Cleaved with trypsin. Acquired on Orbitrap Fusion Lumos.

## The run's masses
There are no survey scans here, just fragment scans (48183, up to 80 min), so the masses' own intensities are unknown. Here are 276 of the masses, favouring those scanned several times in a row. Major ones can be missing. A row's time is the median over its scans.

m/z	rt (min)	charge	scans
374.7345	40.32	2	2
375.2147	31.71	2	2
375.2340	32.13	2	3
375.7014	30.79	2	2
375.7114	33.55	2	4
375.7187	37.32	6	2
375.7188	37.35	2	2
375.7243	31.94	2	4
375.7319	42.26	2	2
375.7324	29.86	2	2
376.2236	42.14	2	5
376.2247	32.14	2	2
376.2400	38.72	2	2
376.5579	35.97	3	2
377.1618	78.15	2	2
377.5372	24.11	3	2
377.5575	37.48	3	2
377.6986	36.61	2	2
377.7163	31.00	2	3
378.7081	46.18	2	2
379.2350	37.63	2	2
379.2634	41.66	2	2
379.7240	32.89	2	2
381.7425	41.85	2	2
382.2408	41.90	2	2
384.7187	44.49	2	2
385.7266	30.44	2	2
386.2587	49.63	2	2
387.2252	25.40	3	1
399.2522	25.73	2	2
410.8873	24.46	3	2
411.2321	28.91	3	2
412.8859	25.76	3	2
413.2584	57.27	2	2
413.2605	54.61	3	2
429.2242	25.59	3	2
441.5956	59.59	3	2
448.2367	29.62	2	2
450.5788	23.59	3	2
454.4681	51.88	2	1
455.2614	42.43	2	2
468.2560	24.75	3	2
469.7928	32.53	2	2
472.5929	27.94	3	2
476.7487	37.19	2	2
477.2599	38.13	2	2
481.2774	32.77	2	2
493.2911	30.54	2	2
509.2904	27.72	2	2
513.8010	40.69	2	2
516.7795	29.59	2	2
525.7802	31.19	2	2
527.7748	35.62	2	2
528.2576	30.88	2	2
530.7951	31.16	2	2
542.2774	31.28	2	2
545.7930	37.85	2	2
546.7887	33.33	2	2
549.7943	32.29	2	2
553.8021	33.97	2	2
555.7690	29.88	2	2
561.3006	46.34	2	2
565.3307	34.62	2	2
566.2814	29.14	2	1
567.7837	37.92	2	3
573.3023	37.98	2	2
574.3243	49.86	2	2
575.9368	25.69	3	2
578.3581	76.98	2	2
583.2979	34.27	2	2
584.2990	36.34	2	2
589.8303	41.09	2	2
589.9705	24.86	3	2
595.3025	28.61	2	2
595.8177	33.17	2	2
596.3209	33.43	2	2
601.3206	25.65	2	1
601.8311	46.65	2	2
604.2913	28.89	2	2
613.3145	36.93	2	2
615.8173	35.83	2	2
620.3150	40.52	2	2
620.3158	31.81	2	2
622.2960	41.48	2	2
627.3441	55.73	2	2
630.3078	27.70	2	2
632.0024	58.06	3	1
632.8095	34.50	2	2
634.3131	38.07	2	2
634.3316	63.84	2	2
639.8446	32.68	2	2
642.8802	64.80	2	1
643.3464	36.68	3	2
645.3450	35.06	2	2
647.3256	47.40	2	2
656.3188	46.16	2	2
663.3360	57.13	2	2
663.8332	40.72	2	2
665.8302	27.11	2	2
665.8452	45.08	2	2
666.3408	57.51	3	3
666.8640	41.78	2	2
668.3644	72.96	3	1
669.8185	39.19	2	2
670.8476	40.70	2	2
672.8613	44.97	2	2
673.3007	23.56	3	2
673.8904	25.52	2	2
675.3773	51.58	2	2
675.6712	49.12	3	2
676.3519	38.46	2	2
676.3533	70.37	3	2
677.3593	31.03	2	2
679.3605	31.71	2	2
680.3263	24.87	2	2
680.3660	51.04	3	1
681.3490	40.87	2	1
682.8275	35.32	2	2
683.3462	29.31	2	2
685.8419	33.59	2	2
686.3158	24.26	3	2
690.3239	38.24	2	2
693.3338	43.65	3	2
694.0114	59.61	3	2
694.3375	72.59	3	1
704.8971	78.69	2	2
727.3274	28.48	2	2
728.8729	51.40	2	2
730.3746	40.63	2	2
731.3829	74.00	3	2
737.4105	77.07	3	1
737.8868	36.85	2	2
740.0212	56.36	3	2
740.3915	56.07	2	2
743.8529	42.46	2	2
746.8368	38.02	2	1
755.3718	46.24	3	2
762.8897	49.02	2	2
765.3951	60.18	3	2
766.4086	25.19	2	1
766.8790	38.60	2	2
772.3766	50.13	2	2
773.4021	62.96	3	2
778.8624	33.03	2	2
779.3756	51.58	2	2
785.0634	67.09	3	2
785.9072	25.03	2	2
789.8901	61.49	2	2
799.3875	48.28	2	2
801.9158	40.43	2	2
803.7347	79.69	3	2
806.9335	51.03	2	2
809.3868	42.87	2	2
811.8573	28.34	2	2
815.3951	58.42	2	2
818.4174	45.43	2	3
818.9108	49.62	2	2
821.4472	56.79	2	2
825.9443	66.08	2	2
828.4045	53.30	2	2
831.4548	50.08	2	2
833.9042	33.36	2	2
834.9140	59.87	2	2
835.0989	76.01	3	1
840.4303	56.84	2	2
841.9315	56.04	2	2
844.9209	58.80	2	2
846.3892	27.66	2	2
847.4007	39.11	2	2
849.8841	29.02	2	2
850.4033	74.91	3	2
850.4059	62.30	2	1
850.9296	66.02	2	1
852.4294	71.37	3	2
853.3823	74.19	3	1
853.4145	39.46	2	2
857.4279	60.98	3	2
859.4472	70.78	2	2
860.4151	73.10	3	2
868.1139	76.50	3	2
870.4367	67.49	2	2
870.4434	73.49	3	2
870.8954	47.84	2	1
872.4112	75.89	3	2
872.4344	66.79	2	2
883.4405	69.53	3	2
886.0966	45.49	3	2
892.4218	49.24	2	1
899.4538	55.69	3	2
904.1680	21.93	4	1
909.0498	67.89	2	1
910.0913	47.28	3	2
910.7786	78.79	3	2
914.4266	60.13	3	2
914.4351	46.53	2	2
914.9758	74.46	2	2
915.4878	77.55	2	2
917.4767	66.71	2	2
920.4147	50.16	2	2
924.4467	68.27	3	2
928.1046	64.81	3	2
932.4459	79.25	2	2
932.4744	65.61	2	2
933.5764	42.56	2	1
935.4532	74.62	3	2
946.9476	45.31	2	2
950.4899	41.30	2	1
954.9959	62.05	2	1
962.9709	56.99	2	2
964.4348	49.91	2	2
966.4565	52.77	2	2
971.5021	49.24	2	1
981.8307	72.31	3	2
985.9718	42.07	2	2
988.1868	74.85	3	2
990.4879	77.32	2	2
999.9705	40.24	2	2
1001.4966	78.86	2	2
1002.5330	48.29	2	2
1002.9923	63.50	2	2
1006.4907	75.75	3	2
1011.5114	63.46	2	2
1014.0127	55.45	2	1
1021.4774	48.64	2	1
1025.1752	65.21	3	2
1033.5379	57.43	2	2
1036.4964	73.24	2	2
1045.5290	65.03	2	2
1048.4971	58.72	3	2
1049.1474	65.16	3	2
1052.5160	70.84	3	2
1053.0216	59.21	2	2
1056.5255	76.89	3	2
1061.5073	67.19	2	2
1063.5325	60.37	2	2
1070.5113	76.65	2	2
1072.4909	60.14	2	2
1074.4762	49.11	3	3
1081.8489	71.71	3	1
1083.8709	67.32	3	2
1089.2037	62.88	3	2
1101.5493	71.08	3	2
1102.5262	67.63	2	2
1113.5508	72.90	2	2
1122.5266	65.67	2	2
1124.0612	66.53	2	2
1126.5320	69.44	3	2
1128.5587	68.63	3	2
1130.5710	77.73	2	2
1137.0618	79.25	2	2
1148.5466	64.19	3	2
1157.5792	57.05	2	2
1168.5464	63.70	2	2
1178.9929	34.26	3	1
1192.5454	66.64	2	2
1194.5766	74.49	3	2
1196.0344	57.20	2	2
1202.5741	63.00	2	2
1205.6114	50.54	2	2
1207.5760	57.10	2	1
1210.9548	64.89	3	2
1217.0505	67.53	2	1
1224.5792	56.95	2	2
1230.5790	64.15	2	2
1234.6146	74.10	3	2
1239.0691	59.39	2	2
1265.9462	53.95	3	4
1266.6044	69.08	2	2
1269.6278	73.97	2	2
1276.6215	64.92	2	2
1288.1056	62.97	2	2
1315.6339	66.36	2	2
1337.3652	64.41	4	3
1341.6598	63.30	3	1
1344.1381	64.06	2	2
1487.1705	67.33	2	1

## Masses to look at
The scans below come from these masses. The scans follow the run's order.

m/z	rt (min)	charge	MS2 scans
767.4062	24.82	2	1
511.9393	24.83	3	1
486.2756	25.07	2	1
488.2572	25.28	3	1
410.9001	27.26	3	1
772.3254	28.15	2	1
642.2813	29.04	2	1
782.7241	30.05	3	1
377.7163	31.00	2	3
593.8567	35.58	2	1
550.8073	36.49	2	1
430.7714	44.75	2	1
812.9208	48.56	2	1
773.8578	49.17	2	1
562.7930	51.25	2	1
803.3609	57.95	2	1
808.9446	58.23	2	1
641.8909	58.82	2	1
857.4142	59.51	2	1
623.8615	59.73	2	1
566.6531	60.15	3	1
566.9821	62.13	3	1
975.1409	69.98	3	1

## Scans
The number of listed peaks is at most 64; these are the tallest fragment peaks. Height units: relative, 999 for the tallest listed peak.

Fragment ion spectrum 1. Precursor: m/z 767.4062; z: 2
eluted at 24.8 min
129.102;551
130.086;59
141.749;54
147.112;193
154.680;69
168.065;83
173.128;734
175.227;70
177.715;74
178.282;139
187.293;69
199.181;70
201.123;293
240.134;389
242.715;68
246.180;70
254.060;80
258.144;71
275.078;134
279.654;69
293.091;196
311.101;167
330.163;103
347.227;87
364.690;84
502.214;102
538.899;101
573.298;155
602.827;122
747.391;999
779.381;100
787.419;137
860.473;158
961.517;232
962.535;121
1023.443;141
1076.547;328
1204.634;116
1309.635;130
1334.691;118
Peaks accounted for:
* 129.102 = y1-H2O
* 130.086 = y1-NH3
* 147.112 = y1
* 173.128 = a2
* 201.123 = b2
* 240.134 = EK-H2O internal
* 246.180 = y2
* 258.144 = EK internal
* 330.163 = b3
* 347.227 = y3
* 502.214 = PSSET internal
* 602.827 = y11++
* 747.391 = y7
* 787.419 = b7
* 860.473 = y8
* 961.517 = y9
* 1076.547 = y10
* 1204.634 = y11
Candidate: TVEKN[Deamidated]TLPSSETVK
Probability correct: 99%

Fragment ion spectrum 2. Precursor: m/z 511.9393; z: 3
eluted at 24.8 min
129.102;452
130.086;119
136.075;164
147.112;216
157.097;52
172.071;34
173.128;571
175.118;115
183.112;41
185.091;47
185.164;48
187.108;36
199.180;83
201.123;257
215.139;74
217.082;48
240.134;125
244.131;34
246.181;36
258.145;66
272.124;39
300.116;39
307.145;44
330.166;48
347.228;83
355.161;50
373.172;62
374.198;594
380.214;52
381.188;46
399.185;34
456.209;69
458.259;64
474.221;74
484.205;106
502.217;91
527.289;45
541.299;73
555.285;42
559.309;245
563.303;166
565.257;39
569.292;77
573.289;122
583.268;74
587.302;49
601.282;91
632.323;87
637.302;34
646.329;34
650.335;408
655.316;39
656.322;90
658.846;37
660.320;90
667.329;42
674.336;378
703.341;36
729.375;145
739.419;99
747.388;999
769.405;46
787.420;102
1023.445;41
Same neutral mass as scan 1, in a different charge state and at about the same time. Shared peaks include scan 1's b2, b3, b7, y1, y2, y3 and y7.
Peaks accounted for:
* 129.102 = y1-H2O
* 130.086 = y1-NH3
* 147.112 = y1
* 157.097 = PS-CO internal
* 173.128 = a2
* 183.112 = b2-H2O
* 185.091 = PS internal
* 201.123 = b2
* 215.139 = TL internal
* 217.082 = N[Deamidated]T internal
* 240.134 = EK-H2O internal
* 244.131 = KN[Deamidated] internal
* 246.181 = y2
* 258.145 = EK internal
* 272.124 = PSS internal
* 330.166 = b3
* 347.228 = y3
* 355.161 = EKN[Deamidated]-H2O internal
* 373.172 = EKN[Deamidated] internal
* 374.198 = y7++
* 458.259 = b4
* 474.221 = EKN[Deamidated]T internal
* 502.217 = PSSET internal
* 563.303 = y5
* 573.289 = b5
* 601.282 = PSSETV internal
* 632.323 = y6-H2O
* 650.335 = y6
* 656.322 = b6-H2O
* 674.336 = b6
* 729.375 = y7-H2O
* 747.388 = y7
* 769.405 = b7-H2O
* 787.420 = b7
Candidate: TVEKN[Deamidated]TLPSSETVK
Probability correct: 98%

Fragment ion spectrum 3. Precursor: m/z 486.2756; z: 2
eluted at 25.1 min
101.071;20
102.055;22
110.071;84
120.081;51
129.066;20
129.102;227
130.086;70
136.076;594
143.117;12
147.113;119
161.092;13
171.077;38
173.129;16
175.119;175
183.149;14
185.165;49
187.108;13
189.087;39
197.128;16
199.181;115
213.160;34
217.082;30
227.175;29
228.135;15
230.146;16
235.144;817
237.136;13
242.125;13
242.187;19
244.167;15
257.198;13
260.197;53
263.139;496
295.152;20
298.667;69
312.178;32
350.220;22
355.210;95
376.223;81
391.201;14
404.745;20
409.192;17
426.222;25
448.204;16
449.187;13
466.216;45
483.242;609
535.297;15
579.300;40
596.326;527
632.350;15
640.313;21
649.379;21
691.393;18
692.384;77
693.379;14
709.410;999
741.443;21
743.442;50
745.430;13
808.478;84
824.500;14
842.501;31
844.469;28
Peaks accounted for:
* 110.071 = immonium H
* 136.076 = immonium Y
* 175.119 = y1
* 185.165 = VL-CO internal
* 199.181 = LI-CO internal
* 213.160 = VL internal
* 227.175 = LI internal
* 235.144 = a2
* 242.125 = y4++
* 263.139 = b2
* 295.152 = y2-NH3
* 298.667 = y5++
* 312.178 = y2
* 355.210 = y6++
* 376.223 = b3
* 404.745 = y7++
* 409.192 = y3-NH3
* 426.222 = y3
* 466.216 = y4-NH3
* 483.242 = y4
* 579.300 = y5-NH3
* 596.326 = y5
* 692.384 = y6-NH3
* 709.410 = y6
* 808.478 = y7
Candidate: YVLIGNHR
Probability correct: 95%

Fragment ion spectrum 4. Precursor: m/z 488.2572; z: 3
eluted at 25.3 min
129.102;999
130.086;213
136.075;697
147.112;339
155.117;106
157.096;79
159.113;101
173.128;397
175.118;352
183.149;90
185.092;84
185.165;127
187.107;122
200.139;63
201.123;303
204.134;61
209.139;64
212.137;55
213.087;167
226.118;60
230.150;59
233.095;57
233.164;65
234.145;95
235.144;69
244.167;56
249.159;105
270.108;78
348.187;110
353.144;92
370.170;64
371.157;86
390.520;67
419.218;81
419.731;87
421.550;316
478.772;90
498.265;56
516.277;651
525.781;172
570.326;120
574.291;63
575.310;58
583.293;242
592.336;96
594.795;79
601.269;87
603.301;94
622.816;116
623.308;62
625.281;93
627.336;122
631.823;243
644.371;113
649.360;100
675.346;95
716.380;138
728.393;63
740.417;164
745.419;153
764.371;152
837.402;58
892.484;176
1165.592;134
Peaks accounted for:
* 129.102 = y1-H2O
* 130.086 = y1-NH3
* 147.112 = y1
* 157.096 = SP-CO internal
* 173.128 = a2
* 185.092 = SP internal
* 201.123 = b2
* 212.137 = TK-H2O internal
* 213.087 = PD internal
* 230.150 = TK internal
* 234.145 = y2
* 270.108 = PDG internal
* 348.187 = y3
* 370.170 = PANS internal
* 371.157 = PDGT internal
* 421.550 = y12+++
* 498.265 = y5-H2O
* 516.277 = y5
* 525.781 = y10++
* 574.291 = y11-H2O++
* 583.293 = y11++
* 622.816 = y12-H2O++
* 623.308 = y12-NH3++
* 631.823 = y12++
* 644.371 = y6
* 728.393 = y7-NH3
* 745.419 = y7
* 892.484 = y8
* 1165.592 = y11
Candidate: LSPDGTFTKPANSK
Probability correct: 99%

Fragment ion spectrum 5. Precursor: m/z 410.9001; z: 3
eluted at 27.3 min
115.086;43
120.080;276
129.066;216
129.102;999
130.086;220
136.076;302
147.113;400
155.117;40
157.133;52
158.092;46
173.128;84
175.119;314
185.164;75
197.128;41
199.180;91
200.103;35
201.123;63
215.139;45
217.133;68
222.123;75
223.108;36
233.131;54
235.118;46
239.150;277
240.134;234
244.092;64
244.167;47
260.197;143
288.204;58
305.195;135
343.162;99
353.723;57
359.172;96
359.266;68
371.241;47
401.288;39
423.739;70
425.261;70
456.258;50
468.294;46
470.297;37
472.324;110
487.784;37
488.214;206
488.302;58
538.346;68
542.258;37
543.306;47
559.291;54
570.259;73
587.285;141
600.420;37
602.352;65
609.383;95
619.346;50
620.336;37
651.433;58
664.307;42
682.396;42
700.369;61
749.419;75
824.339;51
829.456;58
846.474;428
Peaks accounted for:
* 120.080 = immonium F
* 129.066 = b2
* 129.102 = y1-H2O
* 130.086 = y1-NH3
* 147.113 = y1
* 260.197 = y2
* 343.162 = NEV internal
* 359.172 = PFN internal
* 359.266 = y3
* 423.739 = y7++
* 470.297 = y4-H2O
* 487.784 = y8++
* 488.214 = PFNE internal
* 488.302 = y4
* 543.306 = y9-NH3++
* 587.285 = PFNEV internal
* 602.352 = y5
* 700.369 = PFNEVI internal
* 749.419 = y6
* 829.456 = y7-NH3
* 846.474 = y7
Candidate: GAQKPFNEVIK
Probability correct: 99%

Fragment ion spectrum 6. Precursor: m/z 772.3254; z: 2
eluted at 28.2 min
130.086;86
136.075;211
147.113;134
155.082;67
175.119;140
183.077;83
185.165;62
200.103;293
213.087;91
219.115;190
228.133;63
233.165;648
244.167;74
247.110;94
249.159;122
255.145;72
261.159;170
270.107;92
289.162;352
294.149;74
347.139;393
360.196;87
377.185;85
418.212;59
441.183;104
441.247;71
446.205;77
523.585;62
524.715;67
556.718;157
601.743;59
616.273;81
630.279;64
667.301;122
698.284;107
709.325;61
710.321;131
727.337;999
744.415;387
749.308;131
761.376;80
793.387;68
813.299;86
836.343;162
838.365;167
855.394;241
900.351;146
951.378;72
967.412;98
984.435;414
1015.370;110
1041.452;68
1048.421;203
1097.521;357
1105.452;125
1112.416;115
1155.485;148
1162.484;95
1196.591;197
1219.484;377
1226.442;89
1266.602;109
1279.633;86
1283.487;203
Peaks accounted for:
* 130.086 = y1-NH3
* 147.113 = y1
* 228.133 = LGG internal
* 233.165 = a2
* 261.159 = b2
* 270.107 = GPD internal
* 294.149 = y2
* 377.185 = y3-CH4SO
* 441.183 = y3
* 524.715 = y9-CH4SO++
* 556.718 = y9++
* 698.284 = y5
* 749.308 = y6-CH4SO
* 813.299 = y6
* 836.343 = y7-CH4SO
* 900.351 = y7
* 951.378 = y8-CH4SO
* 1015.370 = y8
* 1048.421 = y9-CH4SO
* 1105.452 = y10-CH4SO
* 1112.416 = y9
* 1219.484 = y12-CH4SO
* 1283.487 = y12
Candidate: FLGGGPDSDQEM[Oxidation]M[Oxidation]K
Probability correct: 99%

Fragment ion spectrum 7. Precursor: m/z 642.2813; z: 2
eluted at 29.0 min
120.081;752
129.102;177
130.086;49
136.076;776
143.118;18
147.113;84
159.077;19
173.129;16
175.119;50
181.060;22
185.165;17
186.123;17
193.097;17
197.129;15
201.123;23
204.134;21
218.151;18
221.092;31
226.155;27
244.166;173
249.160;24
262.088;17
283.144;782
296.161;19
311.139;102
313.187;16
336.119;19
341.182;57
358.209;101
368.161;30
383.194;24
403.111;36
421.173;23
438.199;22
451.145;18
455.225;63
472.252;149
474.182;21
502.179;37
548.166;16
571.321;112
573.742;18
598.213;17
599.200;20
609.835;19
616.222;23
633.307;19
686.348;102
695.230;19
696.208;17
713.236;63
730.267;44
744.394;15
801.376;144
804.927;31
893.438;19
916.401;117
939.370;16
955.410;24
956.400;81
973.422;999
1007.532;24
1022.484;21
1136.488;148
Peaks accounted for:
* 120.081 = immonium F
* 129.102 = y1-H2O
* 130.086 = y1-NH3
* 136.076 = immonium Y
* 147.113 = y1
* 193.097 = YG-CO internal
* 221.092 = YG internal
* 226.155 = y2-H2O
* 244.166 = y2
* 283.144 = a2
* 311.139 = b2
* 336.119 = YGD internal
* 341.182 = y3-NH3
* 358.209 = y3
* 368.161 = b3
* 403.111 = GDDD internal
* 451.145 = YGDD internal
* 455.225 = y4-NH3
* 472.252 = y4
* 571.321 = y5
* 598.213 = b5
* 686.348 = y6
* 695.230 = b6-H2O
* 713.236 = b6
* 801.376 = y7
* 916.401 = y8
* 955.410 = y9-H2O
* 956.400 = y9-NH3
* 973.422 = y9
* 1136.488 = y10
Candidate: FYGDDDVNNPK
Probability correct: 99%

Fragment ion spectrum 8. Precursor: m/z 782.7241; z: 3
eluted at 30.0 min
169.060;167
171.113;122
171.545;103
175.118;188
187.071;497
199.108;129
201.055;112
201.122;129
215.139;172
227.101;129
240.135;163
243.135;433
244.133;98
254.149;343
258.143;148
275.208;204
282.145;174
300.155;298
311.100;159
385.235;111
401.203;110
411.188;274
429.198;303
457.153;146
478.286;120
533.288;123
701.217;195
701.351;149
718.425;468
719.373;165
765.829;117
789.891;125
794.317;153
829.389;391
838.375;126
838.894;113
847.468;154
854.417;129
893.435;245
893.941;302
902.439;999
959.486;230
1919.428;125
Peaks accounted for: nothing assigned
Candidate: not identified

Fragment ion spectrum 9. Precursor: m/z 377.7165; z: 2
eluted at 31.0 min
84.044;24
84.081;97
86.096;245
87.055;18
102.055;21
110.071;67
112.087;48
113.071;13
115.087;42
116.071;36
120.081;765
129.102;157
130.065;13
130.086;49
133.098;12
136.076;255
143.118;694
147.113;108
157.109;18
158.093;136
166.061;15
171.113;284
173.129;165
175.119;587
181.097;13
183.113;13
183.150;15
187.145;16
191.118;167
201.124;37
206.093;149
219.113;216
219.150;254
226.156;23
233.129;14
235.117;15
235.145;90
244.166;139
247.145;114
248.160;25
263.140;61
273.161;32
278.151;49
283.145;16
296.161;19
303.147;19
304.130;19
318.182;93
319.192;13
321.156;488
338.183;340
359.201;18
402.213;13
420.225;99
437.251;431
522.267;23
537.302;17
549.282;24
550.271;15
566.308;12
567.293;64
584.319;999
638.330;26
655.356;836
Peaks accounted for: nothing assigned
Candidate: none found

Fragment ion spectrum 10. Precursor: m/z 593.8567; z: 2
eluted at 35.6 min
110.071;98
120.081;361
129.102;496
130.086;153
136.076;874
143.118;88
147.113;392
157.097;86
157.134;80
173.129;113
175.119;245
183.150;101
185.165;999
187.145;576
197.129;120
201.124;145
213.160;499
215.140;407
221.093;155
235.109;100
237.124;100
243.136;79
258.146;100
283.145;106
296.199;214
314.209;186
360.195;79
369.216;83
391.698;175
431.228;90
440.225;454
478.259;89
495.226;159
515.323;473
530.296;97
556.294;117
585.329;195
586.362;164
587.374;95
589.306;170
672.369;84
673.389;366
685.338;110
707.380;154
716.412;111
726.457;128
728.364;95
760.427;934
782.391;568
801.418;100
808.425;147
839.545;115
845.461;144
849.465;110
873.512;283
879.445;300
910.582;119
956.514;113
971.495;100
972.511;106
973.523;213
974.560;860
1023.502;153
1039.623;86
Peaks accounted for:
* 129.102 = y1-H2O
* 130.086 = y1-NH3
* 147.113 = y1
* 185.165 = a2
* 213.160 = b2
* 296.199 = b3-H2O
* 314.209 = b3
* 369.216 = PTAV internal
* 515.323 = y5
* 586.362 = y6
* 673.389 = y7
* 760.427 = y8
* 873.512 = y9
* 974.560 = y10
Candidate: LVTLSSAPTAVK
Probability correct: 99%

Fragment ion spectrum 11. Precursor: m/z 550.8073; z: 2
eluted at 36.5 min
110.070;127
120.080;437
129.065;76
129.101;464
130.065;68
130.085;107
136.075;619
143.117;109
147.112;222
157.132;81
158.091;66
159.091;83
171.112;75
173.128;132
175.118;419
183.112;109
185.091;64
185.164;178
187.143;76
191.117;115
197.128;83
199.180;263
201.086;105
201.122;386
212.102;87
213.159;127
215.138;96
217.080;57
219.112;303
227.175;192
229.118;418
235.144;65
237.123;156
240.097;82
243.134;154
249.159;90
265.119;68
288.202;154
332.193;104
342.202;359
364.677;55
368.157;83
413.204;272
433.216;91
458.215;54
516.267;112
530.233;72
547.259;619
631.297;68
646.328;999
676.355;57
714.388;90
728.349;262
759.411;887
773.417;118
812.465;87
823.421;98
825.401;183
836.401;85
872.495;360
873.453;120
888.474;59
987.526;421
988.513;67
Peaks accounted for:
* 158.091 = y1-NH3
* 175.118 = y1
* 185.164 = LV-CO internal
* 199.180 = IL-CO internal
* 201.122 = a2
* 213.159 = LV internal
* 227.175 = IL internal
* 229.118 = b2
* 342.202 = b3
* 433.216 = y4
* 530.233 = y5-NH3
* 547.259 = y5
* 646.328 = y6
* 759.411 = y7
* 872.495 = y8
* 987.526 = y9
Candidate: IDILVNNSGR
Probability correct: 99%

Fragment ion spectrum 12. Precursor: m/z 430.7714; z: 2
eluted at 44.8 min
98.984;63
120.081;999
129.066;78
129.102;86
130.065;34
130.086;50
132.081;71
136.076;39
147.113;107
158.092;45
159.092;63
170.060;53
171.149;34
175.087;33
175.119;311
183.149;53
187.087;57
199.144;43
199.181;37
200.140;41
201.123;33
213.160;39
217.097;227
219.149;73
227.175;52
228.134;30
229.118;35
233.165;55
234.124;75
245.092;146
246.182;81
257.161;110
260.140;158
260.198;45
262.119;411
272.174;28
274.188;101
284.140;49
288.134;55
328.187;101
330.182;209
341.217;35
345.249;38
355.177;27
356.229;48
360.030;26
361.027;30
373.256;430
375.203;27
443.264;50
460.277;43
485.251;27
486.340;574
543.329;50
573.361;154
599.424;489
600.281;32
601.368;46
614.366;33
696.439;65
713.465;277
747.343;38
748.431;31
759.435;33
Peaks accounted for:
* 120.081 = immonium F
* 158.092 = y1-NH3
* 171.149 = VV-CO internal
* 175.119 = y1
* 199.144 = VV internal
* 199.181 = IL-CO internal
* 200.140 = NI-CO internal
* 213.160 = LV internal
* 227.175 = IL internal
* 228.134 = NI internal
* 234.124 = a2
* 245.092 = b2-NH3
* 257.161 = y2-NH3
* 262.119 = b2
* 274.188 = y2
* 341.217 = NIL internal
* 356.229 = y3-NH3
* 373.256 = y3
* 375.203 = b3
* 486.340 = y4
* 599.424 = y5
* 696.439 = y6-NH3
* 713.465 = y6
Candidate: FNILVVR
Probability correct: 99%

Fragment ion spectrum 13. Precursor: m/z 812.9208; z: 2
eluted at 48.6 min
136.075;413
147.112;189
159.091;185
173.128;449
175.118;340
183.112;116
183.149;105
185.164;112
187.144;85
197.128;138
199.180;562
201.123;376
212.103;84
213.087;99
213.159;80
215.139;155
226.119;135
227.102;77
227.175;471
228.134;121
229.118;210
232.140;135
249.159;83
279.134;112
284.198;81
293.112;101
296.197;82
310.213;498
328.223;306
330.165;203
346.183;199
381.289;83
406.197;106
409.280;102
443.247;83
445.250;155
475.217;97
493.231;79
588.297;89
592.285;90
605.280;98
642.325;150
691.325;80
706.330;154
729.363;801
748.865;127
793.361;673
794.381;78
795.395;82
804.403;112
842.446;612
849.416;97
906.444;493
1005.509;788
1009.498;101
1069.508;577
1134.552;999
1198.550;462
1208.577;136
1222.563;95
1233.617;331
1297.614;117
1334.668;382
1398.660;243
Peaks accounted for:
* 136.075 = immonium Y
* 173.128 = TV-CO internal
* 175.118 = y1
* 183.112 = TV-H2O internal
* 187.144 = LT-CO internal
* 197.128 = LT-H2O internal
* 199.180 = a2
* 201.123 = TV internal
* 215.139 = LT internal
* 227.175 = b2
* 229.118 = VE internal
* 232.140 = y2
* 293.112 = EY internal
* 310.213 = b3-H2O
* 328.223 = b3
* 330.165 = TVE internal
* 346.183 = y3
* 406.197 = EYL internal
* 409.280 = b4-H2O
* 443.247 = LTVE internal
* 445.250 = y4
* 493.231 = TVEY internal
* 592.285 = y5
* 691.325 = y12-NH3++
* 706.330 = y6
* 729.363 = y7-CH4SO
* 793.361 = y7
* 804.403 = precursor-NH3++
* 842.446 = y8-CH4SO
* 906.444 = y8
* 1005.509 = y9-CH4SO
* 1069.508 = y9
* 1134.552 = y10-CH4SO
* 1198.550 = y10
* 1233.617 = y11-CH4SO
* 1297.614 = y11
* 1334.668 = y12-CH4SO
* 1398.660 = y12
Candidate: LLTVEYLSNM[Oxidation]VNGR
Probability correct: 99%

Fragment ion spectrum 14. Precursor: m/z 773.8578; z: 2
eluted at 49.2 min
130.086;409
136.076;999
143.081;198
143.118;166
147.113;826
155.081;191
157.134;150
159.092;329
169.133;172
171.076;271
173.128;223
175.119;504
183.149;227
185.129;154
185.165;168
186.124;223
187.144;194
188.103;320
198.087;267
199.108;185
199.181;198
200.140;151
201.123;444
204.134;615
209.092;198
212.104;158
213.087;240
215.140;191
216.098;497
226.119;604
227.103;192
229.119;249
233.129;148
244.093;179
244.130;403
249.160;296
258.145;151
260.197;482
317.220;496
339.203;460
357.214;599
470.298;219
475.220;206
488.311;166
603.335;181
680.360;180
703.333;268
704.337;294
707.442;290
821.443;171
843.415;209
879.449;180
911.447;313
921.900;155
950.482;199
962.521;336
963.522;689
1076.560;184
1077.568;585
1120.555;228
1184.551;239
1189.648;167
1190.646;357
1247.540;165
Peaks accounted for:
* 130.086 = y1-NH3
* 147.113 = y1
* 186.124 = y2-H2O
* 188.103 = a2
* 198.087 = b2-H2O
* 204.134 = y2
* 216.098 = b2
* 317.220 = y3
* 821.443 = y7
* 950.482 = y8
* 1120.555 = y10-CH4SO
* 1184.551 = y10
Candidate: NTFSM[Oxidation]EDEFLLGK
Probability correct: 99%

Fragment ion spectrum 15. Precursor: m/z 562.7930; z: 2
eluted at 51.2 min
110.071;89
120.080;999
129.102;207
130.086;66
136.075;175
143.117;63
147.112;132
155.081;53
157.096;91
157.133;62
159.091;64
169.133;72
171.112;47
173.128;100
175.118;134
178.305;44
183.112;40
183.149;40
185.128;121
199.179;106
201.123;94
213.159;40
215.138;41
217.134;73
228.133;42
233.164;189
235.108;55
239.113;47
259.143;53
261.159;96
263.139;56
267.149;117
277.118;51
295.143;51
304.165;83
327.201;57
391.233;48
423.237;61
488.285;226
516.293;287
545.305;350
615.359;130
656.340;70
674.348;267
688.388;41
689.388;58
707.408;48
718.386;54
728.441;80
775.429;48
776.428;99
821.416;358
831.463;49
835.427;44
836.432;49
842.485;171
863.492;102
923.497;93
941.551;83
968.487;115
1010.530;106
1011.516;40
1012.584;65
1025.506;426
Peaks accounted for:
* 120.080 = immonium F
* 129.102 = a2
* 130.086 = y1-NH3
* 147.112 = y1
* 155.081 = GP internal
* 157.096 = b2
* 267.149 = FF-CO internal
* 277.118 = FE internal
* 295.143 = FF internal
* 304.165 = b3
* 391.233 = y3
* 488.285 = y4
* 545.305 = y5
* 656.340 = y6-H2O
* 674.348 = y6
* 821.416 = y7
* 968.487 = y8
* 1025.506 = y9
Candidate: VGFFEGPPFK
Probability correct: 99%

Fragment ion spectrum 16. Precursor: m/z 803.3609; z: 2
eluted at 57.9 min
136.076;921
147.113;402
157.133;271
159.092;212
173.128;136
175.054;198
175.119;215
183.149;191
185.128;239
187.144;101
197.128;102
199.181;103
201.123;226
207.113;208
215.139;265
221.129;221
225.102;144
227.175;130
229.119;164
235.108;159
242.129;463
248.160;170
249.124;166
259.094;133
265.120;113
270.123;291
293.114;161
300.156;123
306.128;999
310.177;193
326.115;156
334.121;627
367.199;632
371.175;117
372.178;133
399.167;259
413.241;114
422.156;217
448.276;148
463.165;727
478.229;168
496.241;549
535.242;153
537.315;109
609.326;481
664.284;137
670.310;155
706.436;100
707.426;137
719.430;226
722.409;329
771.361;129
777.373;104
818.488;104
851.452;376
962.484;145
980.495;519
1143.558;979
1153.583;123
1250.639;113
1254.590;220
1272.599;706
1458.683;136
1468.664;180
Peaks accounted for:
* 136.076 = immonium Y
* 147.113 = y1
* 159.092 = immonium W
* 199.181 = LL-CO internal
* 227.175 = LL internal
* 259.094 = EE internal
* 265.120 = EY-CO internal
* 270.123 = b2-CH4SO
* 293.114 = EY internal
* 300.156 = LEG internal
* 306.128 = a2
* 310.177 = y2
* 334.121 = b2
* 367.199 = y3
* 372.178 = EEL internal
* 399.167 = b3-CH4SO
* 413.241 = LLEG internal
* 422.156 = EYE internal
* 463.165 = b3
* 478.229 = y4-H2O
* 496.241 = y4
* 535.242 = YEEL internal
* 609.326 = y5
* 722.409 = y6
* 771.361 = precursor-CH4SO++
* 851.452 = y7
* 962.484 = y8-H2O
* 980.495 = y8
* 1143.558 = y9
* 1254.590 = y10-H2O
* 1272.599 = y10
* 1458.683 = y11
Candidate: M[Oxidation]WEYEELLEGYK
Probability correct: 99%

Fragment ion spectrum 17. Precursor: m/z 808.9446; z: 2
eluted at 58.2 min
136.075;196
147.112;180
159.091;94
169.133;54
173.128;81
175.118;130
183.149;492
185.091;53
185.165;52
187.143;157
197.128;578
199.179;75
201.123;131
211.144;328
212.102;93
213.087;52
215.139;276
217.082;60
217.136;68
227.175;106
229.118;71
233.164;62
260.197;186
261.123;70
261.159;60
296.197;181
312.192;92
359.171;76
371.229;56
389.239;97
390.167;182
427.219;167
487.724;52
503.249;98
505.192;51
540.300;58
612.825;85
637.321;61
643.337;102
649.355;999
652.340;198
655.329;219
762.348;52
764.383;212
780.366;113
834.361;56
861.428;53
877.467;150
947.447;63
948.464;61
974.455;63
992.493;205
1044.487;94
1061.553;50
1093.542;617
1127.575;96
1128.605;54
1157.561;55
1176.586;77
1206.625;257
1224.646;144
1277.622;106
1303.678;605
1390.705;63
Peaks accounted for: nothing assigned
Candidate: unassigned

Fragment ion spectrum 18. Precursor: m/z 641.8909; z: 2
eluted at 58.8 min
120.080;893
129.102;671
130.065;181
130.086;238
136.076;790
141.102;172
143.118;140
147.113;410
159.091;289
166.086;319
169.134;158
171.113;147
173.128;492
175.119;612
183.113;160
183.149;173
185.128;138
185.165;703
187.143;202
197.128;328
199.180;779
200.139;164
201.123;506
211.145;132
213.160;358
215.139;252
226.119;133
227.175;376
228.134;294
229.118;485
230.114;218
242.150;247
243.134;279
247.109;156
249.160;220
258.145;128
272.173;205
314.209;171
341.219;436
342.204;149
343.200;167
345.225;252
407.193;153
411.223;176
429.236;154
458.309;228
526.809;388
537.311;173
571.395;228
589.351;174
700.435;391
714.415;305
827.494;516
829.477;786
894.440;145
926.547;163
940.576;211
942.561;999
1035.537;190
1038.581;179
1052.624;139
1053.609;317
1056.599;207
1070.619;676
Peaks accounted for:
* 175.119 = y1
* 185.165 = a2
* 213.160 = b2
* 341.219 = b3
* 342.204 = y6-NH3++
* 345.225 = y3
* 458.309 = y4
* 526.809 = y9-H2O++
* 571.395 = y5
* 700.435 = y6
* 829.477 = y7
* 942.561 = y8
* 1070.619 = y9
Candidate: IVQLEELLAVR
Probability correct: 99%

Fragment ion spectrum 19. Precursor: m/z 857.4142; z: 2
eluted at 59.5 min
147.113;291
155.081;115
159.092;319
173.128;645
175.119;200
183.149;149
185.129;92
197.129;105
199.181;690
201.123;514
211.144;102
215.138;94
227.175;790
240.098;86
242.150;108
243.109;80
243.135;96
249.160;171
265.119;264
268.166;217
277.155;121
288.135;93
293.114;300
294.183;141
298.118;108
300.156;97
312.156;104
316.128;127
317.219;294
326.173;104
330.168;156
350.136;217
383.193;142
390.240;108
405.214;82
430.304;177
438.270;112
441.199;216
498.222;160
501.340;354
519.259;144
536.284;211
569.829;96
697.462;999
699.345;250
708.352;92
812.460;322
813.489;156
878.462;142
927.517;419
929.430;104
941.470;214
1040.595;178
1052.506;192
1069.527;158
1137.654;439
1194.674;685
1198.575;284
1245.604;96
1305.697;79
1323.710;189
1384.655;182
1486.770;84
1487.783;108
Peaks accounted for:
* 147.113 = y1
* 159.092 = immonium W
* 173.128 = a2
* 201.123 = b2
* 277.155 = y2-NH3
* 294.183 = y2
* 312.156 = b3-H2O
* 330.168 = b3
* 405.214 = y3-NH3
* 519.259 = y4-NH3
* 536.284 = y4
* 699.345 = y5
* 941.470 = y7
* 1052.506 = y8-NH3
* 1069.527 = y8
* 1198.575 = y9
* 1384.655 = y10
Candidate: SLEWEQELYNQFK
Probability correct: 99%

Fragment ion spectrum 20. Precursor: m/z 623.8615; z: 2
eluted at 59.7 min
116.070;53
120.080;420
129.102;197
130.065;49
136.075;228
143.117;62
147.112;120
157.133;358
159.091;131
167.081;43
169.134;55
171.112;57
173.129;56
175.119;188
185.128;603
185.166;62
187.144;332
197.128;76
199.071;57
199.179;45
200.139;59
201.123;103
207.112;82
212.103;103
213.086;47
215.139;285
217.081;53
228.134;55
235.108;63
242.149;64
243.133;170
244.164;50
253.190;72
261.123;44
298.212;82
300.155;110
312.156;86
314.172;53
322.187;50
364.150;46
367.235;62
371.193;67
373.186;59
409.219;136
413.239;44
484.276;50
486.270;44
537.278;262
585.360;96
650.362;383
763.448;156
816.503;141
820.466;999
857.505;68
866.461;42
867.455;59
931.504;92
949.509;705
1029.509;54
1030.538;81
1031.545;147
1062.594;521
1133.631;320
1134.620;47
Peaks accounted for:
* 120.080 = immonium F
* 143.117 = GL-CO internal
* 157.133 = a2
* 171.112 = GL internal
* 175.119 = y1
* 185.128 = b2
* 207.112 = SF-CO internal
* 215.139 = LE-CO internal
* 235.108 = SF internal
* 242.149 = IQ internal
* 243.133 = LE internal
* 298.212 = b3
* 300.155 = LEG internal
* 314.172 = ALE internal
* 322.187 = y2
* 371.193 = ALEG internal
* 409.219 = y3
* 413.239 = LEGL internal
* 484.276 = b5
* 537.278 = y4
* 650.362 = y5
* 763.448 = y6
* 820.466 = y7
* 931.504 = y8-H2O
* 949.509 = y8
* 1062.594 = y9
* 1133.631 = y10
Candidate: IALEGLIQSFR
Probability correct: 99%

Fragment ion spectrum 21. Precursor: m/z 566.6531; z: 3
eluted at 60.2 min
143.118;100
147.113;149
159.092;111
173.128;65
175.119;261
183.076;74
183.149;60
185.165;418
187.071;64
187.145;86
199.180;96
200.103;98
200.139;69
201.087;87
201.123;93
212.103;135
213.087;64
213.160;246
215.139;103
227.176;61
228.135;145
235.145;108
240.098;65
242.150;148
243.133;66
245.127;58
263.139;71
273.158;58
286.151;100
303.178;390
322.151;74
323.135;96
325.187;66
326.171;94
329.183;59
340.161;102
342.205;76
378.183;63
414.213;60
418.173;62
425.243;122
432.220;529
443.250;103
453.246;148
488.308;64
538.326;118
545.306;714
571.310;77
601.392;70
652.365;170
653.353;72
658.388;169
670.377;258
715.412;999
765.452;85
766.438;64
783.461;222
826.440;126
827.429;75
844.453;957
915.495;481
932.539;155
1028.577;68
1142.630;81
Peaks accounted for:
* 175.119 = y1
* 183.076 = AE-H2O internal
* 185.165 = a2
* 187.071 = EG internal
* 187.145 = TI-CO internal
* 199.180 = LI-CO internal
* 200.139 = IN-CO internal
* 201.087 = AE internal
* 213.160 = b2
* 215.139 = TI internal
* 227.176 = LI internal
* 228.135 = IN internal
* 243.133 = LE internal
* 273.158 = y4++
* 286.151 = y2-NH3
* 303.178 = y2
* 329.183 = TIN internal
* 342.205 = b3
* 414.213 = y3-H2O
* 425.243 = b4-H2O
* 432.220 = y3
* 443.250 = b4
* 538.326 = b5-H2O
* 545.306 = y4
* 652.365 = b6-H2O
* 653.353 = b6-NH3
* 658.388 = y5
* 670.377 = b6
* 715.412 = y6
* 765.452 = b7-H2O
* 766.438 = b7-NH3
* 783.461 = b7
* 826.440 = y7-H2O
* 827.429 = y7-NH3
* 844.453 = y7
* 915.495 = y8
* 1028.577 = y9
Candidate: VLETINLAEGLIEQR
Probability correct: 99%

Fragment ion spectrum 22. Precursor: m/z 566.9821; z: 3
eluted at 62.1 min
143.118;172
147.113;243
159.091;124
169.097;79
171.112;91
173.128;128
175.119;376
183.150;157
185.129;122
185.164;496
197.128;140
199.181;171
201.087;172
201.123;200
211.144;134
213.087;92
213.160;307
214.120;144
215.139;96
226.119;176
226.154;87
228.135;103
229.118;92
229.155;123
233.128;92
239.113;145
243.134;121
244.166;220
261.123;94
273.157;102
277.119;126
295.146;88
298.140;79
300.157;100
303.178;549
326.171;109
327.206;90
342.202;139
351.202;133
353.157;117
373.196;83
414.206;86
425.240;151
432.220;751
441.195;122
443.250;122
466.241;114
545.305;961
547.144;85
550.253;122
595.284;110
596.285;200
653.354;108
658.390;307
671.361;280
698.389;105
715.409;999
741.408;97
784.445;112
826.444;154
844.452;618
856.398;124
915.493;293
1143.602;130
Compared with scan 21, this peptide measures about 0.99 Da heavier. The peaks in common include that scan's y2, y3, y4, y4++, y5, y6, y7 and y8. Shifted by that mass: that scan's b6 to 671.361, b7 to 784.445.
Peaks accounted for:
* 143.118 = GL-CO internal
* 171.112 = GL internal
* 175.119 = y1
* 185.129 = LA internal
* 185.164 = a2
* 197.128 = TI-H2O internal
* 201.087 = AE internal
* 201.123 = IN[Deamidated]-CO internal
* 213.160 = b2
* 215.139 = TI internal
* 229.118 = IN[Deamidated] internal
* 243.134 = LE internal
* 273.157 = y4++
* 300.157 = N[Deamidated]LA internal
* 303.178 = y2
* 342.202 = b3
* 414.206 = y3-H2O
* 425.240 = b4-H2O
* 432.220 = y3
* 443.250 = b4
* 545.305 = y4
* 653.354 = b6-H2O
* 658.390 = y5
* 671.361 = b6
* 698.389 = y6-NH3
* 715.409 = y6
* 784.445 = b7
* 826.444 = y7-H2O
* 844.452 = y7
* 915.493 = y8
* 1143.602 = y10
Candidate: VLETIN[Deamidated]LAEGLIEQR
Probability correct: 99%

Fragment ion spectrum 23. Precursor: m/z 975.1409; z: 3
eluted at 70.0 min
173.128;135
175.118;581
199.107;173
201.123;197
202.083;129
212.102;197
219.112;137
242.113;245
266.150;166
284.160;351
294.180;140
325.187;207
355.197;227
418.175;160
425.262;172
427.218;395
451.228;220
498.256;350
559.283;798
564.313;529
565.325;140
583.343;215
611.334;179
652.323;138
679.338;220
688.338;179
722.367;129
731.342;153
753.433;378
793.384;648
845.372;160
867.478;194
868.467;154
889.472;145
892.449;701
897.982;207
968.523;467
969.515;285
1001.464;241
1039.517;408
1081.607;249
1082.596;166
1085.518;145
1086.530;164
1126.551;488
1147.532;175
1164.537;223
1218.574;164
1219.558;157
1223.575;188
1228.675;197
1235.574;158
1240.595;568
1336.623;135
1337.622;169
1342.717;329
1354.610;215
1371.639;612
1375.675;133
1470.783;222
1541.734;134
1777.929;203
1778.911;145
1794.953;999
Peaks accounted for: nothing assigned
Candidate: unknown

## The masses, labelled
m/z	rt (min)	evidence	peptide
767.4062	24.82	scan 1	TVEKN[Deamidated]TLPSSETVK
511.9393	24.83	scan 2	TVEKN[Deamidated]TLPSSETVK
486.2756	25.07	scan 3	YVLIGNHR
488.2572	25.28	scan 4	LSPDGTFTKPANSK
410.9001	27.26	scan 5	GAQKPFNEVIK
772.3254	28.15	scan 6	FLGGGPDSDQEM[Oxidation]M[Oxidation]K
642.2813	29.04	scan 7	FYGDDDVNNPK
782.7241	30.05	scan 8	no label
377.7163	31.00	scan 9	no label
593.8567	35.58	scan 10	LVTLSSAPTAVK
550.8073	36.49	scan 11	IDILVNNSGR
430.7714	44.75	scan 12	FNILVVR
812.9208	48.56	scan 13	LLTVEYLSNM[Oxidation]VNGR
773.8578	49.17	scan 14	NTFSM[Oxidation]EDEFLLGK
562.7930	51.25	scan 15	VGFFEGPPFK
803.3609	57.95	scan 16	M[Oxidation]WEYEELLEGYK
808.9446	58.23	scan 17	no label
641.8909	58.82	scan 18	IVQLEELLAVR
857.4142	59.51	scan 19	SLEWEQELYNQFK
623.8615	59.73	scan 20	IALEGLIQSFR
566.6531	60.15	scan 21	VLETINLAEGLIEQR
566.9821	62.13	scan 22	VLETIN[Deamidated]LAEGLIEQR
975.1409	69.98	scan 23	no label